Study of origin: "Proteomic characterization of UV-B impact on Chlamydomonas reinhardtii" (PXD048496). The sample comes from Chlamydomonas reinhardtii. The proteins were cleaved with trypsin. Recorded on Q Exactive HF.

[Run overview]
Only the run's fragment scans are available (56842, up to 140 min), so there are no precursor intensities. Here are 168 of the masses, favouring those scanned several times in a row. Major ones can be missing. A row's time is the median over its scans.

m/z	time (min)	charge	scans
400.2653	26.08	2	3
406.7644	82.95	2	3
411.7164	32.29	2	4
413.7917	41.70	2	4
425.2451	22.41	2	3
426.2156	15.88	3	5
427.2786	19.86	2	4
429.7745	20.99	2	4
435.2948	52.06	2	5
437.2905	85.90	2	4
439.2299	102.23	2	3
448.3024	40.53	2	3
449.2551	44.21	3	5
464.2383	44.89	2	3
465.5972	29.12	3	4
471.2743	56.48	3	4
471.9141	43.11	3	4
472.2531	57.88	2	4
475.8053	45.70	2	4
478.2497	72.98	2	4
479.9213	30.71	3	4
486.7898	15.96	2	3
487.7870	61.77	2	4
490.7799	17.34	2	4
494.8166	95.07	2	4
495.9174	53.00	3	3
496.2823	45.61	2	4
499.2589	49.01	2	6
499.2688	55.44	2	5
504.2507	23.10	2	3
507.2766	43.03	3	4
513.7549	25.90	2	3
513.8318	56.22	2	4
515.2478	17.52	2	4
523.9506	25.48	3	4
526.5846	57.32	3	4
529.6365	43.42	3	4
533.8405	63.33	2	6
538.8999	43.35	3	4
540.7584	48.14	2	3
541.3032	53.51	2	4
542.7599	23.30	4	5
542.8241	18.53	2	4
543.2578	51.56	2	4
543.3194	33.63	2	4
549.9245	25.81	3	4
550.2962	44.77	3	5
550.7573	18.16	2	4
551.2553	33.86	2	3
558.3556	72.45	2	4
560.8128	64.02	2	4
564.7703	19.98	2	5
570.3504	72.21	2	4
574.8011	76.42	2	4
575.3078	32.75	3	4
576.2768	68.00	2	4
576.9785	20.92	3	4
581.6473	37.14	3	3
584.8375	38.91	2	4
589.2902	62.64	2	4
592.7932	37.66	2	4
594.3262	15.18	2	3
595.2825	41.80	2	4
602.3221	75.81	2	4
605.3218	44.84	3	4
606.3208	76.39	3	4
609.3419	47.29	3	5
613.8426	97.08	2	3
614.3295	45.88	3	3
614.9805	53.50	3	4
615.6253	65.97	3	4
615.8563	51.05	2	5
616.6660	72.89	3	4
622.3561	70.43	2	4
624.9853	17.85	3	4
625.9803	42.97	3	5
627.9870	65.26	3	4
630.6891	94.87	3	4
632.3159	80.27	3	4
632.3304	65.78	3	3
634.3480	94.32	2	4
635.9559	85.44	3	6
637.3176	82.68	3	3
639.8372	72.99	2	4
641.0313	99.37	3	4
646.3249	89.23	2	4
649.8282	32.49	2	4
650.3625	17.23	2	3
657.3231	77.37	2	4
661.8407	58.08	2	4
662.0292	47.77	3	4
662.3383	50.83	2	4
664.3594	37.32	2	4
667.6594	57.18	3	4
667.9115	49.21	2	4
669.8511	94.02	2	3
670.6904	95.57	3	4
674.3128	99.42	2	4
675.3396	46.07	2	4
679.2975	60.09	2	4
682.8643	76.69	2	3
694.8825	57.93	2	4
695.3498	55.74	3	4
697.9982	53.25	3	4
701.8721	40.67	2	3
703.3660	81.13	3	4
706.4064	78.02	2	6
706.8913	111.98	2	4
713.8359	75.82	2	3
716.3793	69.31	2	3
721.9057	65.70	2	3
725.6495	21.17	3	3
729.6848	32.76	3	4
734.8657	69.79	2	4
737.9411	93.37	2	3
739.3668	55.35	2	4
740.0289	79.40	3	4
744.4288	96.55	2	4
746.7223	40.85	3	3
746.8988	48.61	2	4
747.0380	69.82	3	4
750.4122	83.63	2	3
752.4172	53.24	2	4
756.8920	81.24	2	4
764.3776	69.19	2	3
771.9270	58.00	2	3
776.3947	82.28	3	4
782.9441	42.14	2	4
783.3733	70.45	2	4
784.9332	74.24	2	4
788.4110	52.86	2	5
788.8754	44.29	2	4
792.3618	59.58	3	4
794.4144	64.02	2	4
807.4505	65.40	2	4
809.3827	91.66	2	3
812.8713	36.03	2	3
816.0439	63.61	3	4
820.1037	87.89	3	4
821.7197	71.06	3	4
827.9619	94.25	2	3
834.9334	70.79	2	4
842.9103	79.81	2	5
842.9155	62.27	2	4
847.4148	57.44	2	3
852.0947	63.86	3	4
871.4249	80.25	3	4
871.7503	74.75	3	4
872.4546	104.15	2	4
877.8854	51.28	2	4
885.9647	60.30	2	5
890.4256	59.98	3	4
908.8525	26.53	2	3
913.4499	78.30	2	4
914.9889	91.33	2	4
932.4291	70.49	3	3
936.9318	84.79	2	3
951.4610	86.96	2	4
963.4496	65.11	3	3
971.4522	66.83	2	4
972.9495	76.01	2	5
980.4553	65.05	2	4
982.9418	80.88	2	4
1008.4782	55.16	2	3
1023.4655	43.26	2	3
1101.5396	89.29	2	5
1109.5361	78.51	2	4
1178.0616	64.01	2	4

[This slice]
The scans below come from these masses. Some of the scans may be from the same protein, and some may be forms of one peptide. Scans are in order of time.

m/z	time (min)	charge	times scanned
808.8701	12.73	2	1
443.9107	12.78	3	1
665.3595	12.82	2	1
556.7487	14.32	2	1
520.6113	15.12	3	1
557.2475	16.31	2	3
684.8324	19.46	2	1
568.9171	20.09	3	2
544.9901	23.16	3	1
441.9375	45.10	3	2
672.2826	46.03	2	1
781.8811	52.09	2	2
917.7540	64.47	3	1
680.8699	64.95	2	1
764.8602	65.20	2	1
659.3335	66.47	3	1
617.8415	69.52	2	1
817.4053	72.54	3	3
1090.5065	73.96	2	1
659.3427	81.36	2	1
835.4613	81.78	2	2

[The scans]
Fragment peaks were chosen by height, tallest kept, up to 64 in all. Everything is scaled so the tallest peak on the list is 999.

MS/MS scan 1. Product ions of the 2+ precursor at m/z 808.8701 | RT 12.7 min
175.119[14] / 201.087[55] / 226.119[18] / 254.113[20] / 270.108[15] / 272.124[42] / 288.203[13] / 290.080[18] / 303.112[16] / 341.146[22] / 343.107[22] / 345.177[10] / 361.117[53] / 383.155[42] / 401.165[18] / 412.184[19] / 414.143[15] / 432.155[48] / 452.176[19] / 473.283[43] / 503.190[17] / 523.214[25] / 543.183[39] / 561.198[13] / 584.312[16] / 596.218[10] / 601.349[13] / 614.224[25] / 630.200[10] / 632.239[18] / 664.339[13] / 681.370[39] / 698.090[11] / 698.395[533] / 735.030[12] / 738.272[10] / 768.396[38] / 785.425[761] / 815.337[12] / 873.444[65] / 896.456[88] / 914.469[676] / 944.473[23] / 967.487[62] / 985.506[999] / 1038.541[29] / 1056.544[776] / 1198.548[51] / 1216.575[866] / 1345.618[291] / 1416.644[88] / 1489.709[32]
Top hit: EAAEC[Carbamidomethyl]AAESPQGQLR - high, 99%
Fragment matches: y1 at 175.12, b2 at 201.09, int. PQ at 226.12, b3-H2O at 254.11, b3 at 272.12, y2 at 288.20, int. EC[Carbamidomethyl] at 290.08, int. C[Carbamidomethyl]AA at 303.11, int. AEC[Carbamidomethyl]-H2O at 343.11, int. AEC[Carbamidomethyl] at 361.12, b4-H2O at 383.16, b4 at 401.17, int. AAEC[Carbamidomethyl] at 432.16, y4 at 473.28, b5-H2O at 543.18, b5 at 561.20, y5-NH3 at 584.31, b6-H2O at 614.22, b6 at 632.24, y6-NH3 at 681.37, y6 at 698.40, y7-NH3 at 768.40, y7 at 785.43, y8-H2O at 896.46, y8 at 914.47, y9-H2O at 967.49, y9 at 985.51, y10-H2O at 1038.54, y10 at 1056.54, y11 at 1216.58, y12 at 1345.62, y13 at 1416.64

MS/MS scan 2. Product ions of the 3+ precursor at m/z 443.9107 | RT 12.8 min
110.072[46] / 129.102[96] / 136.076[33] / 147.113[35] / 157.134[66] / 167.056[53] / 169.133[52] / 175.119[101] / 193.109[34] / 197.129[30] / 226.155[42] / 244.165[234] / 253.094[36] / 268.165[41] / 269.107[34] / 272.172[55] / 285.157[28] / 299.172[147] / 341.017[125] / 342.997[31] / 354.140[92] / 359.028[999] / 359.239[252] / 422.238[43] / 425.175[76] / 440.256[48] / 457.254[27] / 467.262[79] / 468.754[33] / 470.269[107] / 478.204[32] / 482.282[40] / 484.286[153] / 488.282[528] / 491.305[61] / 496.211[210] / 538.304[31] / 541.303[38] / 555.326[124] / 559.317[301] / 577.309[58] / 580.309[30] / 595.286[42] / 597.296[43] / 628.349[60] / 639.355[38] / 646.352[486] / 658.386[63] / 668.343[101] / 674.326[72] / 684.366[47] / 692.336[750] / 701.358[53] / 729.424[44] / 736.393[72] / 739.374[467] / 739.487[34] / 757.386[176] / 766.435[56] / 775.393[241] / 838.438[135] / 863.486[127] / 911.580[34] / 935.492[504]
Top hit: GKLNAAESAELAR - high, 98%
Fragment matches: y1 at 175.12, int. LNA at 299.17, y3 at 359.24, b5-NH3 at 467.26, y4-H2O at 470.27, b5 at 484.29, y4 at 488.28, b6-NH3 at 538.30, y5-H2O at 541.30, b6 at 555.33, y5 at 559.32, y6 at 646.35, b7 at 684.37, y7-H2O at 757.39, y7 at 775.39

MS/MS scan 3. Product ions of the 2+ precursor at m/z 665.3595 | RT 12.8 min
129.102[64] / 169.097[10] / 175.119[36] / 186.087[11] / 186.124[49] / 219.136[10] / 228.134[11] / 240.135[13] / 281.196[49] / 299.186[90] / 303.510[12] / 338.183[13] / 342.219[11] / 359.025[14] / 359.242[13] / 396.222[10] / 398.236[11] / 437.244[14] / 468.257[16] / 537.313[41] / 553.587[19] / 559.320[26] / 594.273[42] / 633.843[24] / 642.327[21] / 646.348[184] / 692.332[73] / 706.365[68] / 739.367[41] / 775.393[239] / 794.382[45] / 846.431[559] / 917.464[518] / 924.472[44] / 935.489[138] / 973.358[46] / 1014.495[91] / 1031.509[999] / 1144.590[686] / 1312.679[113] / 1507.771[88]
Same neutral mass as scan 2, at another charge and at about the same time. Shared peaks include scan 2's y1, y3, y5, y6 and y7.
Top hit: GKLNAAESAELAR - high, 99%
Fragment matches: b2-NH3 at 169.10, y1 at 175.12, int. NA at 186.09, b2 at 186.12, int. LN at 228.13, b3-H2O at 281.20, y3 at 359.24, b4-NH3 at 396.22, b6-H2O at 537.31, y5 at 559.32, y6 at 646.35, y7 at 775.39, y8 at 846.43, y9 at 917.46, y10-NH3 at 1014.50, y10 at 1031.51, y11 at 1144.59

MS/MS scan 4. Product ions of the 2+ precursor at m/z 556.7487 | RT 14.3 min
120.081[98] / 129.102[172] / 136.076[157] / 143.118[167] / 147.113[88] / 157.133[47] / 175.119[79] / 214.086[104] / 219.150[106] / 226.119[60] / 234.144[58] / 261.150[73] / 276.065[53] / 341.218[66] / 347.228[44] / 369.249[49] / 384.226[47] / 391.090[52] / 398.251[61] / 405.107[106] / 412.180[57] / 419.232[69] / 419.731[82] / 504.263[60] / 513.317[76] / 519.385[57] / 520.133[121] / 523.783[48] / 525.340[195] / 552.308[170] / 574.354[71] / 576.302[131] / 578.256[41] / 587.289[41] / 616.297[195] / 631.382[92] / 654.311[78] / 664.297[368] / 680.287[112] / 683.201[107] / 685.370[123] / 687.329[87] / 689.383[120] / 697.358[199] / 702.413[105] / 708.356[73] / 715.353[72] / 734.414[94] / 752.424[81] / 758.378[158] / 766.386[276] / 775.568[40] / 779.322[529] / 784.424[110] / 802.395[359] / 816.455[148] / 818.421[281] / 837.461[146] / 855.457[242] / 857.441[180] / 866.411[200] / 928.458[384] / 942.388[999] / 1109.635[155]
Top hit: AVYDC[Carbamidomethyl]DEIK - high, 99%
Fragment matches: y1-H2O at 129.10, Imm-Y at 136.08, a2 at 143.12, y1 at 147.11, int. DC[Carbamidomethyl]D at 391.09, int. C[Carbamidomethyl]DE at 405.11, y4 at 504.26, int. DC[Carbamidomethyl]DE at 520.13, y5 at 664.30, y6 at 779.32, y7 at 942.39

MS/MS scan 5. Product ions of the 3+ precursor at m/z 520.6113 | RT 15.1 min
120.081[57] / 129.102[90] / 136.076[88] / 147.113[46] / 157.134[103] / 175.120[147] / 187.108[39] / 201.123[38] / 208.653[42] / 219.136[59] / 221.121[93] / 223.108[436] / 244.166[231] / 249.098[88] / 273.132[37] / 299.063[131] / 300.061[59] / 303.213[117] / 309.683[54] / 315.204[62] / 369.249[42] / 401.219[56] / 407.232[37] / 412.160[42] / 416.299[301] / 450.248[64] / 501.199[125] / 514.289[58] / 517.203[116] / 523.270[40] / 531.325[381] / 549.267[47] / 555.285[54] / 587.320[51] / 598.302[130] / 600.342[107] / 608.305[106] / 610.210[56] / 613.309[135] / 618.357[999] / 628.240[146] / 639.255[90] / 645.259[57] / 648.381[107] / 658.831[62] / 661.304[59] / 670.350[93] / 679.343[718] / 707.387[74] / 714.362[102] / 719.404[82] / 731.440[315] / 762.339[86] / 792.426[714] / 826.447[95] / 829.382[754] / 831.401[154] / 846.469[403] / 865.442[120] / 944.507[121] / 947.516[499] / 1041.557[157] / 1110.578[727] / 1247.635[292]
Top hit: ALQHYTDLSDIKR - high, 99%
Fragment matches: Imm-Y at 136.08, a2 at 157.13, y1 at 175.12, int. LS at 201.12, y3++ at 208.65, y2 at 303.21, y5++ at 309.68, y3 at 416.30, b4 at 450.25, int. HYTD at 517.20, y4 at 531.33, y5-H2O at 600.34, b5 at 613.31, y5 at 618.36, y11-H2O++ at 679.34, b6 at 714.36, y6 at 731.44, b7 at 829.38, y7 at 846.47, y8 at 947.52, y9 at 1110.58, y10 at 1247.64

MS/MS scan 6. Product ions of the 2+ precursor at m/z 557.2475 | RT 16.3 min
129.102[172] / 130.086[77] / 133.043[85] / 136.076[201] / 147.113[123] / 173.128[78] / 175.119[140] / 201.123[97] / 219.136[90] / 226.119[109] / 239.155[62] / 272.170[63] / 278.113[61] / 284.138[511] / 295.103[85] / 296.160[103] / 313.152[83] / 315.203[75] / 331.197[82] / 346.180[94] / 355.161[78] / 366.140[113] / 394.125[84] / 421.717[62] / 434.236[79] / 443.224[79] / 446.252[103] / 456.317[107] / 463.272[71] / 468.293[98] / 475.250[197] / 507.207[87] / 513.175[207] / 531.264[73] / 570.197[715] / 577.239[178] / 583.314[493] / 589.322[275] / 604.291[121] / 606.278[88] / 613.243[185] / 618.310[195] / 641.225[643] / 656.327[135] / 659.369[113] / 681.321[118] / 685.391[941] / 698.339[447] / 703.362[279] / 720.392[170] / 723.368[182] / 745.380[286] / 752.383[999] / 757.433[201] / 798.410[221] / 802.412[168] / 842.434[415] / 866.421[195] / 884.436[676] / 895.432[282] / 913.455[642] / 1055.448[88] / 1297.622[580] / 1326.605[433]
Top hit: GSGC[Carbamidomethyl]YDDLVK - fairly high, 90%
Fragment matches: y1-H2O at 129.10, y1-NH3 at 130.09, Imm-C(cam) at 133.04, Imm-Y at 136.08, y1 at 147.11, y5 at 589.32, y6 at 752.38

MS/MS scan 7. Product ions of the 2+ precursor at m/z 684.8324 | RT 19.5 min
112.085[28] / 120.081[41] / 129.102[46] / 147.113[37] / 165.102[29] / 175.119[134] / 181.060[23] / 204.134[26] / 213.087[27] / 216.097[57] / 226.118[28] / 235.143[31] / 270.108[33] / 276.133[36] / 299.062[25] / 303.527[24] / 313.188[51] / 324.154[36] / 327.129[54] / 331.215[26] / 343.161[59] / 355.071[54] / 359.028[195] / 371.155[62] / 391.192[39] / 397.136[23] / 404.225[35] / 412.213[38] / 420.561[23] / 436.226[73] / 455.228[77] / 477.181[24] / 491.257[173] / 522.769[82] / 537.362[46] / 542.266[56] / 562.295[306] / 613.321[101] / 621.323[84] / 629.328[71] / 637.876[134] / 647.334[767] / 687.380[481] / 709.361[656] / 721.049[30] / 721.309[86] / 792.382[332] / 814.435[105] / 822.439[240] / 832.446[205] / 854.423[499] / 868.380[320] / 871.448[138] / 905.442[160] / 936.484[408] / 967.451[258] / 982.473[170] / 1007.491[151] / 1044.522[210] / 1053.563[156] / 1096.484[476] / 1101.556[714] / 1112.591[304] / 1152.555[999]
Top hit: SQTDNLFASGTAR with an M+1 precursor - high, 99%
Fragment matches: Imm-R-NH3 at 112.09, Imm-F at 120.08, y1 at 175.12, b2 at 216.10, int. DNL at 343.16, y4 at 404.23, y5 at 491.26, y6 at 562.30, y7 at 709.36, y8 at 822.44, y9 at 936.48, y11 at 1152.56

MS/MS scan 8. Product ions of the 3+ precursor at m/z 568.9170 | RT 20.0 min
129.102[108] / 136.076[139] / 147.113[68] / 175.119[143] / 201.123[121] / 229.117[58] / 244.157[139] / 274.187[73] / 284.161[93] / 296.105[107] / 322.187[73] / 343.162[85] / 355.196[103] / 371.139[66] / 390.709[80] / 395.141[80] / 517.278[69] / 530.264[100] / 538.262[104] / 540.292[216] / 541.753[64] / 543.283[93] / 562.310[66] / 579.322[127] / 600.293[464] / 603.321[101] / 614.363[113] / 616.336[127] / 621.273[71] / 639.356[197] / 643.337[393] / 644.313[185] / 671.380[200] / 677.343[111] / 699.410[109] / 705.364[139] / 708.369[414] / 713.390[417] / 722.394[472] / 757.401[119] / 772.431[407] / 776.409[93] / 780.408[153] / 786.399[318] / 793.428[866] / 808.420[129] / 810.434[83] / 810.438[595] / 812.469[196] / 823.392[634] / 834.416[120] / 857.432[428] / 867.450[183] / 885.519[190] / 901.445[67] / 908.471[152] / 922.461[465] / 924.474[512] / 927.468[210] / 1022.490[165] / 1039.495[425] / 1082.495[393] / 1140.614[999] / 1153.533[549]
Top hit: EVC[Carbamidomethyl]YAC[Carbamidomethyl]VDEKEFR - high, 99%
Fragment matches: Imm-Y at 136.08, y1 at 175.12, a2 at 201.12, b2 at 229.12, y2 at 322.19, b3-H2O at 371.14, int. C[Carbamidomethyl]YA at 395.14, y8++ at 541.75, y4 at 579.32, y5 at 708.37, y6 at 823.39, y7 at 922.46, y8 at 1082.50, y9 at 1153.53

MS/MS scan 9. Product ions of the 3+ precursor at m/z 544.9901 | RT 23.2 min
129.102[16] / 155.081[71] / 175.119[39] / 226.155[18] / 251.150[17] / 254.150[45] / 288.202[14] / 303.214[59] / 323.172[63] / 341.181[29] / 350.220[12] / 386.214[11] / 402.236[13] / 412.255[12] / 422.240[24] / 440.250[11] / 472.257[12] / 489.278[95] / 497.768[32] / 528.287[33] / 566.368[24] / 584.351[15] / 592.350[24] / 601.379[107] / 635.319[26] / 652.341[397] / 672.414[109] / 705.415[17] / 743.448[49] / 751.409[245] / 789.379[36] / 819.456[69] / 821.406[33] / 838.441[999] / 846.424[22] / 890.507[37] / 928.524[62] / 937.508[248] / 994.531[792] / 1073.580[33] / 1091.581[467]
Top hit: LHVIELGGAAAGGAIKR - fairly high, 90%
Fragment matches: y1 at 175.12, b2 at 251.15, y2 at 303.21, b3 at 350.22, y6-NH3 at 584.35, b5 at 592.35, y6 at 601.38, y7 at 672.41, y8 at 743.45, b9 at 890.51, y11 at 928.52

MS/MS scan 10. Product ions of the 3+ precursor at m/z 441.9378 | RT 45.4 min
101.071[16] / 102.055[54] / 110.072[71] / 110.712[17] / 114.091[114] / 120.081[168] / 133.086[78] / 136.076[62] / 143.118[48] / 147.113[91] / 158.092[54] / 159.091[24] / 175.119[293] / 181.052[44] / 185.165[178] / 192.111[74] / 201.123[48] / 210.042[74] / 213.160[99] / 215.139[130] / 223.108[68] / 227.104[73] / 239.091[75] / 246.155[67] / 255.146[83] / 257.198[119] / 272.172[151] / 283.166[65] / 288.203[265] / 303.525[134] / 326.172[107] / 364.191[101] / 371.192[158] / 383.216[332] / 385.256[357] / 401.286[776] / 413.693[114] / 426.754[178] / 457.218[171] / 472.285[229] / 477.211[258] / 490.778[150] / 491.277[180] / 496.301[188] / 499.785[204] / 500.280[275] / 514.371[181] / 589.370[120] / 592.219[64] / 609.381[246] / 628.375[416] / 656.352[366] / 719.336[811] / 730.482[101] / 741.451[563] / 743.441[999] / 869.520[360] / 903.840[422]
Top hit: VLLEQLKDLPR - high, 99%
Fragment matches: Imm-Q at 101.07, Imm-E at 102.06, y1-NH3 at 158.09, y1 at 175.12, a2 at 185.17, b2 at 213.16, y2-NH3 at 255.15, y2 at 272.17, int. DLP at 326.17, int. LEQ at 371.19, y3 at 385.26, y7-NH3++ at 426.75, y8-H2O++ at 490.78, y8-NH3++ at 491.28, y8++ at 499.79, y4 at 500.28, y5 at 628.38, y7 at 869.52

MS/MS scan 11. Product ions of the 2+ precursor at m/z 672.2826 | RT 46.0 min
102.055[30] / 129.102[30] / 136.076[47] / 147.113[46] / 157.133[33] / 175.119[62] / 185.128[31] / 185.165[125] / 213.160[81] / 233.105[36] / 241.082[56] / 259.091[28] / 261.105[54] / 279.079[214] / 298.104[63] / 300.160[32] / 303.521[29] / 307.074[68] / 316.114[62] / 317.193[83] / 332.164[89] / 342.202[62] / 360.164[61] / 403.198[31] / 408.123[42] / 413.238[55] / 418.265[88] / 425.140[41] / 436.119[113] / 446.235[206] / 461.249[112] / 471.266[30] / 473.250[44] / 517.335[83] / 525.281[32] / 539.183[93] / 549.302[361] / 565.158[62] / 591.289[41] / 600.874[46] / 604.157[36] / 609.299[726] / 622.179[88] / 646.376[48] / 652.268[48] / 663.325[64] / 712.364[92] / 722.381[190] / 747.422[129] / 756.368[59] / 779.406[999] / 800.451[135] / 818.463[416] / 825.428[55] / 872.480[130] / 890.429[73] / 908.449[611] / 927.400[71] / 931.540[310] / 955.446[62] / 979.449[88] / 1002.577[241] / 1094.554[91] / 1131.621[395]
Top hit: C[Pyro-carbamidomethyl]YEEGLYEAAR - medium, 75%
Fragment matches: Imm-E at 102.06, Imm-Y at 136.08, y1 at 175.12, int. EE-H2O at 241.08, int. EE at 259.09, a2 at 279.08, int. EEG-H2O at 298.10, b2 at 307.07, int. EEG at 316.11, y3 at 317.19, a3 at 408.12, b3 at 436.12, y4 at 446.24, b4 at 565.16, y5-H2O at 591.29, y5 at 609.30, b5 at 622.18, y6 at 722.38, y7 at 779.41, y8-H2O at 890.43, y8 at 908.45

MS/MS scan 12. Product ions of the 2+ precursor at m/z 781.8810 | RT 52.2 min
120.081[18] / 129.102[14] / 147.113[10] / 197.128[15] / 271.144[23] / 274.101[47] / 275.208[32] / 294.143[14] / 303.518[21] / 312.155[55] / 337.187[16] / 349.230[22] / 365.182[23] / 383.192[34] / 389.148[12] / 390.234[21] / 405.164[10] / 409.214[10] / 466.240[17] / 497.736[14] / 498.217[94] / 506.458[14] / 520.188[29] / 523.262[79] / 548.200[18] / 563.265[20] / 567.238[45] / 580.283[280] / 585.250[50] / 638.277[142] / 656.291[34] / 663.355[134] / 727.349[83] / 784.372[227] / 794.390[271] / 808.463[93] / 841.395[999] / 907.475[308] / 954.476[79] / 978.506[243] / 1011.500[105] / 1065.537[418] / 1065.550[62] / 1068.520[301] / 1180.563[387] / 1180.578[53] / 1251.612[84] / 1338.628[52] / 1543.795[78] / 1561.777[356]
Top hit: [Gln->pyro-Glu]-QISADSALMC[Carbamidomethyl]LDKK - high, 99%
Fragment matches: y1-H2O at 129.10, y1 at 147.11, a2 at 197.13, int. SAD at 274.10, y2 at 275.21, b3-H2O at 294.14, b3 at 312.16, b4-H2O at 365.18, b4 at 383.19, int. C[Carbamidomethyl]LD at 389.15, y3 at 390.23, int. LMC[Carbamidomethyl] at 405.16, b5 at 498.22, int. MC[Carbamidomethyl]LD at 520.19, b6-H2O at 567.24, b6 at 585.25, b7-H2O at 638.28, b7 at 656.29, y5 at 663.36, y6 at 794.39, y7 at 907.48, y8 at 978.51, y9 at 1065.54, y10 at 1180.56, y11 at 1251.61, y12 at 1338.63

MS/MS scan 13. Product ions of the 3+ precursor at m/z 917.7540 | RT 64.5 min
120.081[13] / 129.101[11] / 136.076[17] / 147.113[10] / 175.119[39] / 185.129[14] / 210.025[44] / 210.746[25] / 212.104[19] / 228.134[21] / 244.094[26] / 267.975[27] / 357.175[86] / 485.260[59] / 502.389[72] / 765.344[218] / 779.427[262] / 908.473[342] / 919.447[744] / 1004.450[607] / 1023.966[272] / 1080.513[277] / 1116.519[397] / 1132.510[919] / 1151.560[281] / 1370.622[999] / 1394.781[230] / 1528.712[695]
Top hit: TSNM[Oxidation]AALEEFISATHQANLQAC[Carbamidomethyl]GDR - fairly high, 90%
Fragment matches: Imm-F at 120.08, y1 at 175.12, int. AL at 185.13, int. NL at 228.13, y9 at 1004.45, y18++ at 1023.97, y19++ at 1080.51, y10 at 1132.51, y21++ at 1151.56, y12 at 1370.62, y14 at 1528.71

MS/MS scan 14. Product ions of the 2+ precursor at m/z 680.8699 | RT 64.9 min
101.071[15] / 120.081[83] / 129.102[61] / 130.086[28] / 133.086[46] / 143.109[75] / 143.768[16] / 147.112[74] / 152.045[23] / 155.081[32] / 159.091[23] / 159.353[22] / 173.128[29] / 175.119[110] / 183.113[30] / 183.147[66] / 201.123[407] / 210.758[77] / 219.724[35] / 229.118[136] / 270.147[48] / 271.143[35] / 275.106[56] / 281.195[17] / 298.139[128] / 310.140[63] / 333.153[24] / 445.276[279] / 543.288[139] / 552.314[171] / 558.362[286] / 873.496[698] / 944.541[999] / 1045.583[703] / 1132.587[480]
Top hit: DLSTADSLLGQLK - high, 99%
Fragment matches: Imm-Q at 101.07, y1-H2O at 129.10, y1-NH3 at 130.09, y1 at 147.11, a2 at 201.12, b2 at 229.12, b3-H2O at 298.14, y4 at 445.28, y5 at 558.36, y8 at 873.50, y9 at 944.54, y10 at 1045.58

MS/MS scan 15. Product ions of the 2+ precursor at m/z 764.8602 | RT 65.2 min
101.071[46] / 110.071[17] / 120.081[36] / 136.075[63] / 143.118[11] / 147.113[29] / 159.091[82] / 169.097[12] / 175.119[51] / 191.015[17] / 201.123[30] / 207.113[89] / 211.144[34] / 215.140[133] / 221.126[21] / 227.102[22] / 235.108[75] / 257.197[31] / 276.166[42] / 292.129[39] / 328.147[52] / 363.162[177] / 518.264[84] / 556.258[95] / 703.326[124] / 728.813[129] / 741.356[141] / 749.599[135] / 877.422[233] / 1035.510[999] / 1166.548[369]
Top hit: AYQMPETVEFWK - fairly high, 90%
Fragment matches: Imm-Q at 101.07, Imm-F at 120.08, Imm-Y at 136.08, y1 at 147.11, Imm-W at 159.09, int. TV at 201.12, a2 at 207.11, int. PE at 227.10, b2 at 235.11, int. YQ at 292.13, int. PET at 328.15, b3 at 363.16, y8++ at 518.26, int. PETVE at 556.26, int. PETVEF at 703.33, y8 at 1035.51, y9 at 1166.55

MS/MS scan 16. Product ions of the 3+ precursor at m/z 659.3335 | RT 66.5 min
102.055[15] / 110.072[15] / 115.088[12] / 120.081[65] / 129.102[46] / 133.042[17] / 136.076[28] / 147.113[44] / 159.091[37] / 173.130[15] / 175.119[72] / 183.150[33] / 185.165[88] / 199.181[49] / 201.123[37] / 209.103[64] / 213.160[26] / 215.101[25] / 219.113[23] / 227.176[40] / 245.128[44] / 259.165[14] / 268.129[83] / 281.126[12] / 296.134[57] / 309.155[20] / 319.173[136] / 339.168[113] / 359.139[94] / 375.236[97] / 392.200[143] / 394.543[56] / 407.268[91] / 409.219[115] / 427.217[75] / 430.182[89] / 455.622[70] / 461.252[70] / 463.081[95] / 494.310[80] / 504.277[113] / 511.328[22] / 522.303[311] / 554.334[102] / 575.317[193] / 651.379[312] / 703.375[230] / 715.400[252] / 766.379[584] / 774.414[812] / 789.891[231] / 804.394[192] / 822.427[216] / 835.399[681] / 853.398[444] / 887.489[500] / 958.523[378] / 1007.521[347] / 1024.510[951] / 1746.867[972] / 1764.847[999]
Top hit: AHSLIEDSVDSGNPFFLK - high, 99%
Fragment matches: Imm-E at 102.06, Imm-H at 110.07, Imm-F at 120.08, y1-H2O at 129.10, y1 at 147.11, b2 at 209.10, b3 at 296.13, int. PFF at 392.20, y3 at 407.27, b4 at 409.22, a5 at 494.31, b5 at 522.30, y4 at 554.33, b7 at 766.38, b8-H2O at 835.40, b8 at 853.40, y9 at 1024.51

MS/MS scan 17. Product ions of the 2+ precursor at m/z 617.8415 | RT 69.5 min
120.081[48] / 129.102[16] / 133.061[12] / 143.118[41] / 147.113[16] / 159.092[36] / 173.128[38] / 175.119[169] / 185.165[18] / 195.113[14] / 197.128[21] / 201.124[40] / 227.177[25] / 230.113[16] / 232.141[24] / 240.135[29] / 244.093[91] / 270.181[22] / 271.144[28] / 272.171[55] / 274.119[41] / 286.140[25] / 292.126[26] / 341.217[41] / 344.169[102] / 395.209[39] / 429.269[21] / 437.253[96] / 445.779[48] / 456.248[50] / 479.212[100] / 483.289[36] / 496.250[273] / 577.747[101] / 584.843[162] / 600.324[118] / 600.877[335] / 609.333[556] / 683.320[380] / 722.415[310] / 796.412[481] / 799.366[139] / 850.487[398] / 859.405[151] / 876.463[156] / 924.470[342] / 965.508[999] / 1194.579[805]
Top hit: GLVDQILTYGR - high, 99%
Fragment matches: a2 at 143.12, y1 at 175.12, y2 at 232.14, b3 at 270.18, y3 at 395.21, int. LVDQ at 456.25, y4 at 496.25, y5 at 609.33, y6 at 722.42, y7 at 850.49, y8 at 965.51

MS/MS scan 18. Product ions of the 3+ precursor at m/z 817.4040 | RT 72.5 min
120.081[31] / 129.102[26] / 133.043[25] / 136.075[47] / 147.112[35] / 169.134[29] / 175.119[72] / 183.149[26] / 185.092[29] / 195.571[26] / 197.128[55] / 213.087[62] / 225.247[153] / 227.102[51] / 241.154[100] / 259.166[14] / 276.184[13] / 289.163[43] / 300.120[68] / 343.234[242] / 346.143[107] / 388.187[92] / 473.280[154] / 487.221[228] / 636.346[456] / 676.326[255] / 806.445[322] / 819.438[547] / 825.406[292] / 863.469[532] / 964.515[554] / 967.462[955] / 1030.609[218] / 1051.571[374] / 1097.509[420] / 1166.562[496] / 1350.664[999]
Top hit: ISPDPVFLAC[Carbamidomethyl]PSDSTGGIYAINR - fairly high, 90%
Fragment matches: Imm-F at 120.08, Imm-C(cam) at 133.04, Imm-Y at 136.08, int. PV-CO at 169.13, y1 at 175.12, int. SP at 185.09, int. PV at 197.13, int. PD at 213.09, y2 at 289.16, int. SPD at 300.12, y4 at 473.28, y5 at 636.35, y7 at 806.45, y8 at 863.47, y9 at 964.52, y11 at 1166.56, y13 at 1350.66

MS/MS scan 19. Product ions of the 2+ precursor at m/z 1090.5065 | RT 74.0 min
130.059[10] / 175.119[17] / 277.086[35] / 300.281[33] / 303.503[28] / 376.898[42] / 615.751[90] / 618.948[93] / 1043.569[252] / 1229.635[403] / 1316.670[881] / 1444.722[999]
Top hit: DAM[Oxidation]ETTAQSGEAELAEELLR - fairly high, 90%
Fragment matches: y1 at 175.12, int. M[Oxidation]E at 277.09, y9 at 1043.57, y11 at 1229.64, y12 at 1316.67, y13 at 1444.72

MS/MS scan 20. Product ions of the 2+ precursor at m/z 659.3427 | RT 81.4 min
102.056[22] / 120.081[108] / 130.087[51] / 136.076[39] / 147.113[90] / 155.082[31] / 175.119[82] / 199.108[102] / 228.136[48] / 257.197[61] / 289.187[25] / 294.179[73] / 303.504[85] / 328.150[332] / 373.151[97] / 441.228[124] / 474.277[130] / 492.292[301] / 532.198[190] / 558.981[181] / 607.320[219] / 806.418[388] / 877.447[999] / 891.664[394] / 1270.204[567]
Top hit: [Formyl]-AVELAQADGLFR - fairly high, 85%
Fragment matches: Imm-E at 102.06, Imm-F at 120.08, y1 at 175.12, b2 at 199.11, b3 at 328.15, b4 at 441.23, y4 at 492.29, y5 at 607.32, y7 at 806.42, y8 at 877.45

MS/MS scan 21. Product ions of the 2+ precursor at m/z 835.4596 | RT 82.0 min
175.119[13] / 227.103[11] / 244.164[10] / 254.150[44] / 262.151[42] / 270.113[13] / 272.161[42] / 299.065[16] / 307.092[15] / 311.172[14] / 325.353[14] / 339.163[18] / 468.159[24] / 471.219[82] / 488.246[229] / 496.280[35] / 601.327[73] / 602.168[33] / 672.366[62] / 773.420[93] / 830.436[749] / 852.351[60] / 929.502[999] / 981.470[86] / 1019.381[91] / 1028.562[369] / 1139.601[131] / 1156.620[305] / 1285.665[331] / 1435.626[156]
Top hit: ASLIEQVVGTALPESR - high, 99%
Fragment matches: y1 at 175.12, int. PE at 227.10, a3 at 244.16, b3-H2O at 254.15, y2 at 262.15, b3 at 272.16, y4-NH3 at 471.22, y4 at 488.25, b5-H2O at 496.28, y5 at 601.33, y6 at 672.37, y7 at 773.42, y8 at 830.44, y9 at 929.50, y10 at 1028.56, y11-NH3 at 1139.60, y11 at 1156.62, y12 at 1285.67

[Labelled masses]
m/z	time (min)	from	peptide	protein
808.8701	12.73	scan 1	EAAEC[Carbamidomethyl]AAESPQGQLR	Clathrin heavy chain (A0A2K3E2B8)
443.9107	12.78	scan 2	GKLNAAESAELAR	Clathrin heavy chain (A0A2K3E2B8)
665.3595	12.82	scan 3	GKLNAAESAELAR	Clathrin heavy chain (A0A2K3E2B8)
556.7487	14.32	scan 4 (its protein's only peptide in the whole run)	AVYDC[Carbamidomethyl]DEIK	Uncharacterized protein (A0A2K3E6U0) (rests on one peptide)
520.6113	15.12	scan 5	ALQHYTDLSDIKR	Clathrin heavy chain (A0A2K3E2B8)
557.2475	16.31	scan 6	GSGC[Carbamidomethyl]YDDLVK	Clathrin heavy chain (A0A2K3E2B8)
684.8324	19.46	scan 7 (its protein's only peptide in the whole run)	SQTDNLFASGTAR with an M+1 precursor	PDZ domain-containing protein (A0A2K3D3G2) (rests on one peptide)
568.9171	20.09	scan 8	EVC[Carbamidomethyl]YAC[Carbamidomethyl]VDEKEFR	Clathrin heavy chain (A0A2K3E2B8)
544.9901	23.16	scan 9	LHVIELGGAAAGGAIKR	Clathrin heavy chain (A0A2K3E2B8)
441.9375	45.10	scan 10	VLLEQLKDLPR	Clathrin heavy chain (A0A2K3E2B8)
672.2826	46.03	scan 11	C[Pyro-carbamidomethyl]YEEGLYEAAR (uncertain)	Clathrin heavy chain (A0A2K3E2B8), if the peptide is right
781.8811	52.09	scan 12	[Gln->pyro-Glu]-QISADSALMC[Carbamidomethyl]LDKK	Clathrin heavy chain (A0A2K3E2B8)
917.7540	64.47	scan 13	TSNM[Oxidation]AALEEFISATHQANLQAC[Carbamidomethyl]GDR	Clathrin heavy chain (A0A2K3E2B8)
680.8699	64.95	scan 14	DLSTADSLLGQLK	PCI domain-containing protein (A0A2K3CPH2)
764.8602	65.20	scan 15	AYQMPETVEFWK	Clathrin heavy chain (A0A2K3E2B8)
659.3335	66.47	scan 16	AHSLIEDSVDSGNPFFLK	Sulfatase N-terminal domain-containing protein (A0A2K3DUM3)
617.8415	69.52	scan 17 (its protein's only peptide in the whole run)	GLVDQILTYGR	PDZ domain-containing protein (A0A2K3D3G2) (rests on one peptide)
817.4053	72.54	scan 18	ISPDPVFLAC[Carbamidomethyl]PSDSTGGIYAINR	Clathrin heavy chain (A0A2K3E2B8)
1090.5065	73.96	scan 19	DAM[Oxidation]ETTAQSGEAELAEELLR	Clathrin heavy chain (A0A2K3E2B8)
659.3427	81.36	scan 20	[Formyl]-AVELAQADGLFR	Clathrin heavy chain (A0A2K3E2B8)
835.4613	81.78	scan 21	ASLIEQVVGTALPESR	Clathrin heavy chain (A0A2K3E2B8)

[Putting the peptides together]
- Scans 1, 2, 3, 5, 6, 8, 9, 10, 12, 13, 15, 18, 19, 20 and 21: 14 peptides of Clathrin heavy chain (CHLRE_02g101400v5, A0A2K3E2B8). These scans cover residues 62-75, 104-115, 240-256, 308-330, 389-403, 435-447, 637-649, 979-994, 1095-1105, 1157-1166, 1191-1215, 1266-1278 and 1535-1566 of its 1711 residues. Scan 11 may belong here too.
- Scans 7 and 17: 2 peptides of PDZ domain-containing protein (CHLRE_12g498500v5, A0A2K3D3G2). These scans cover residues 330-340 and 432-444 of its 462 residues.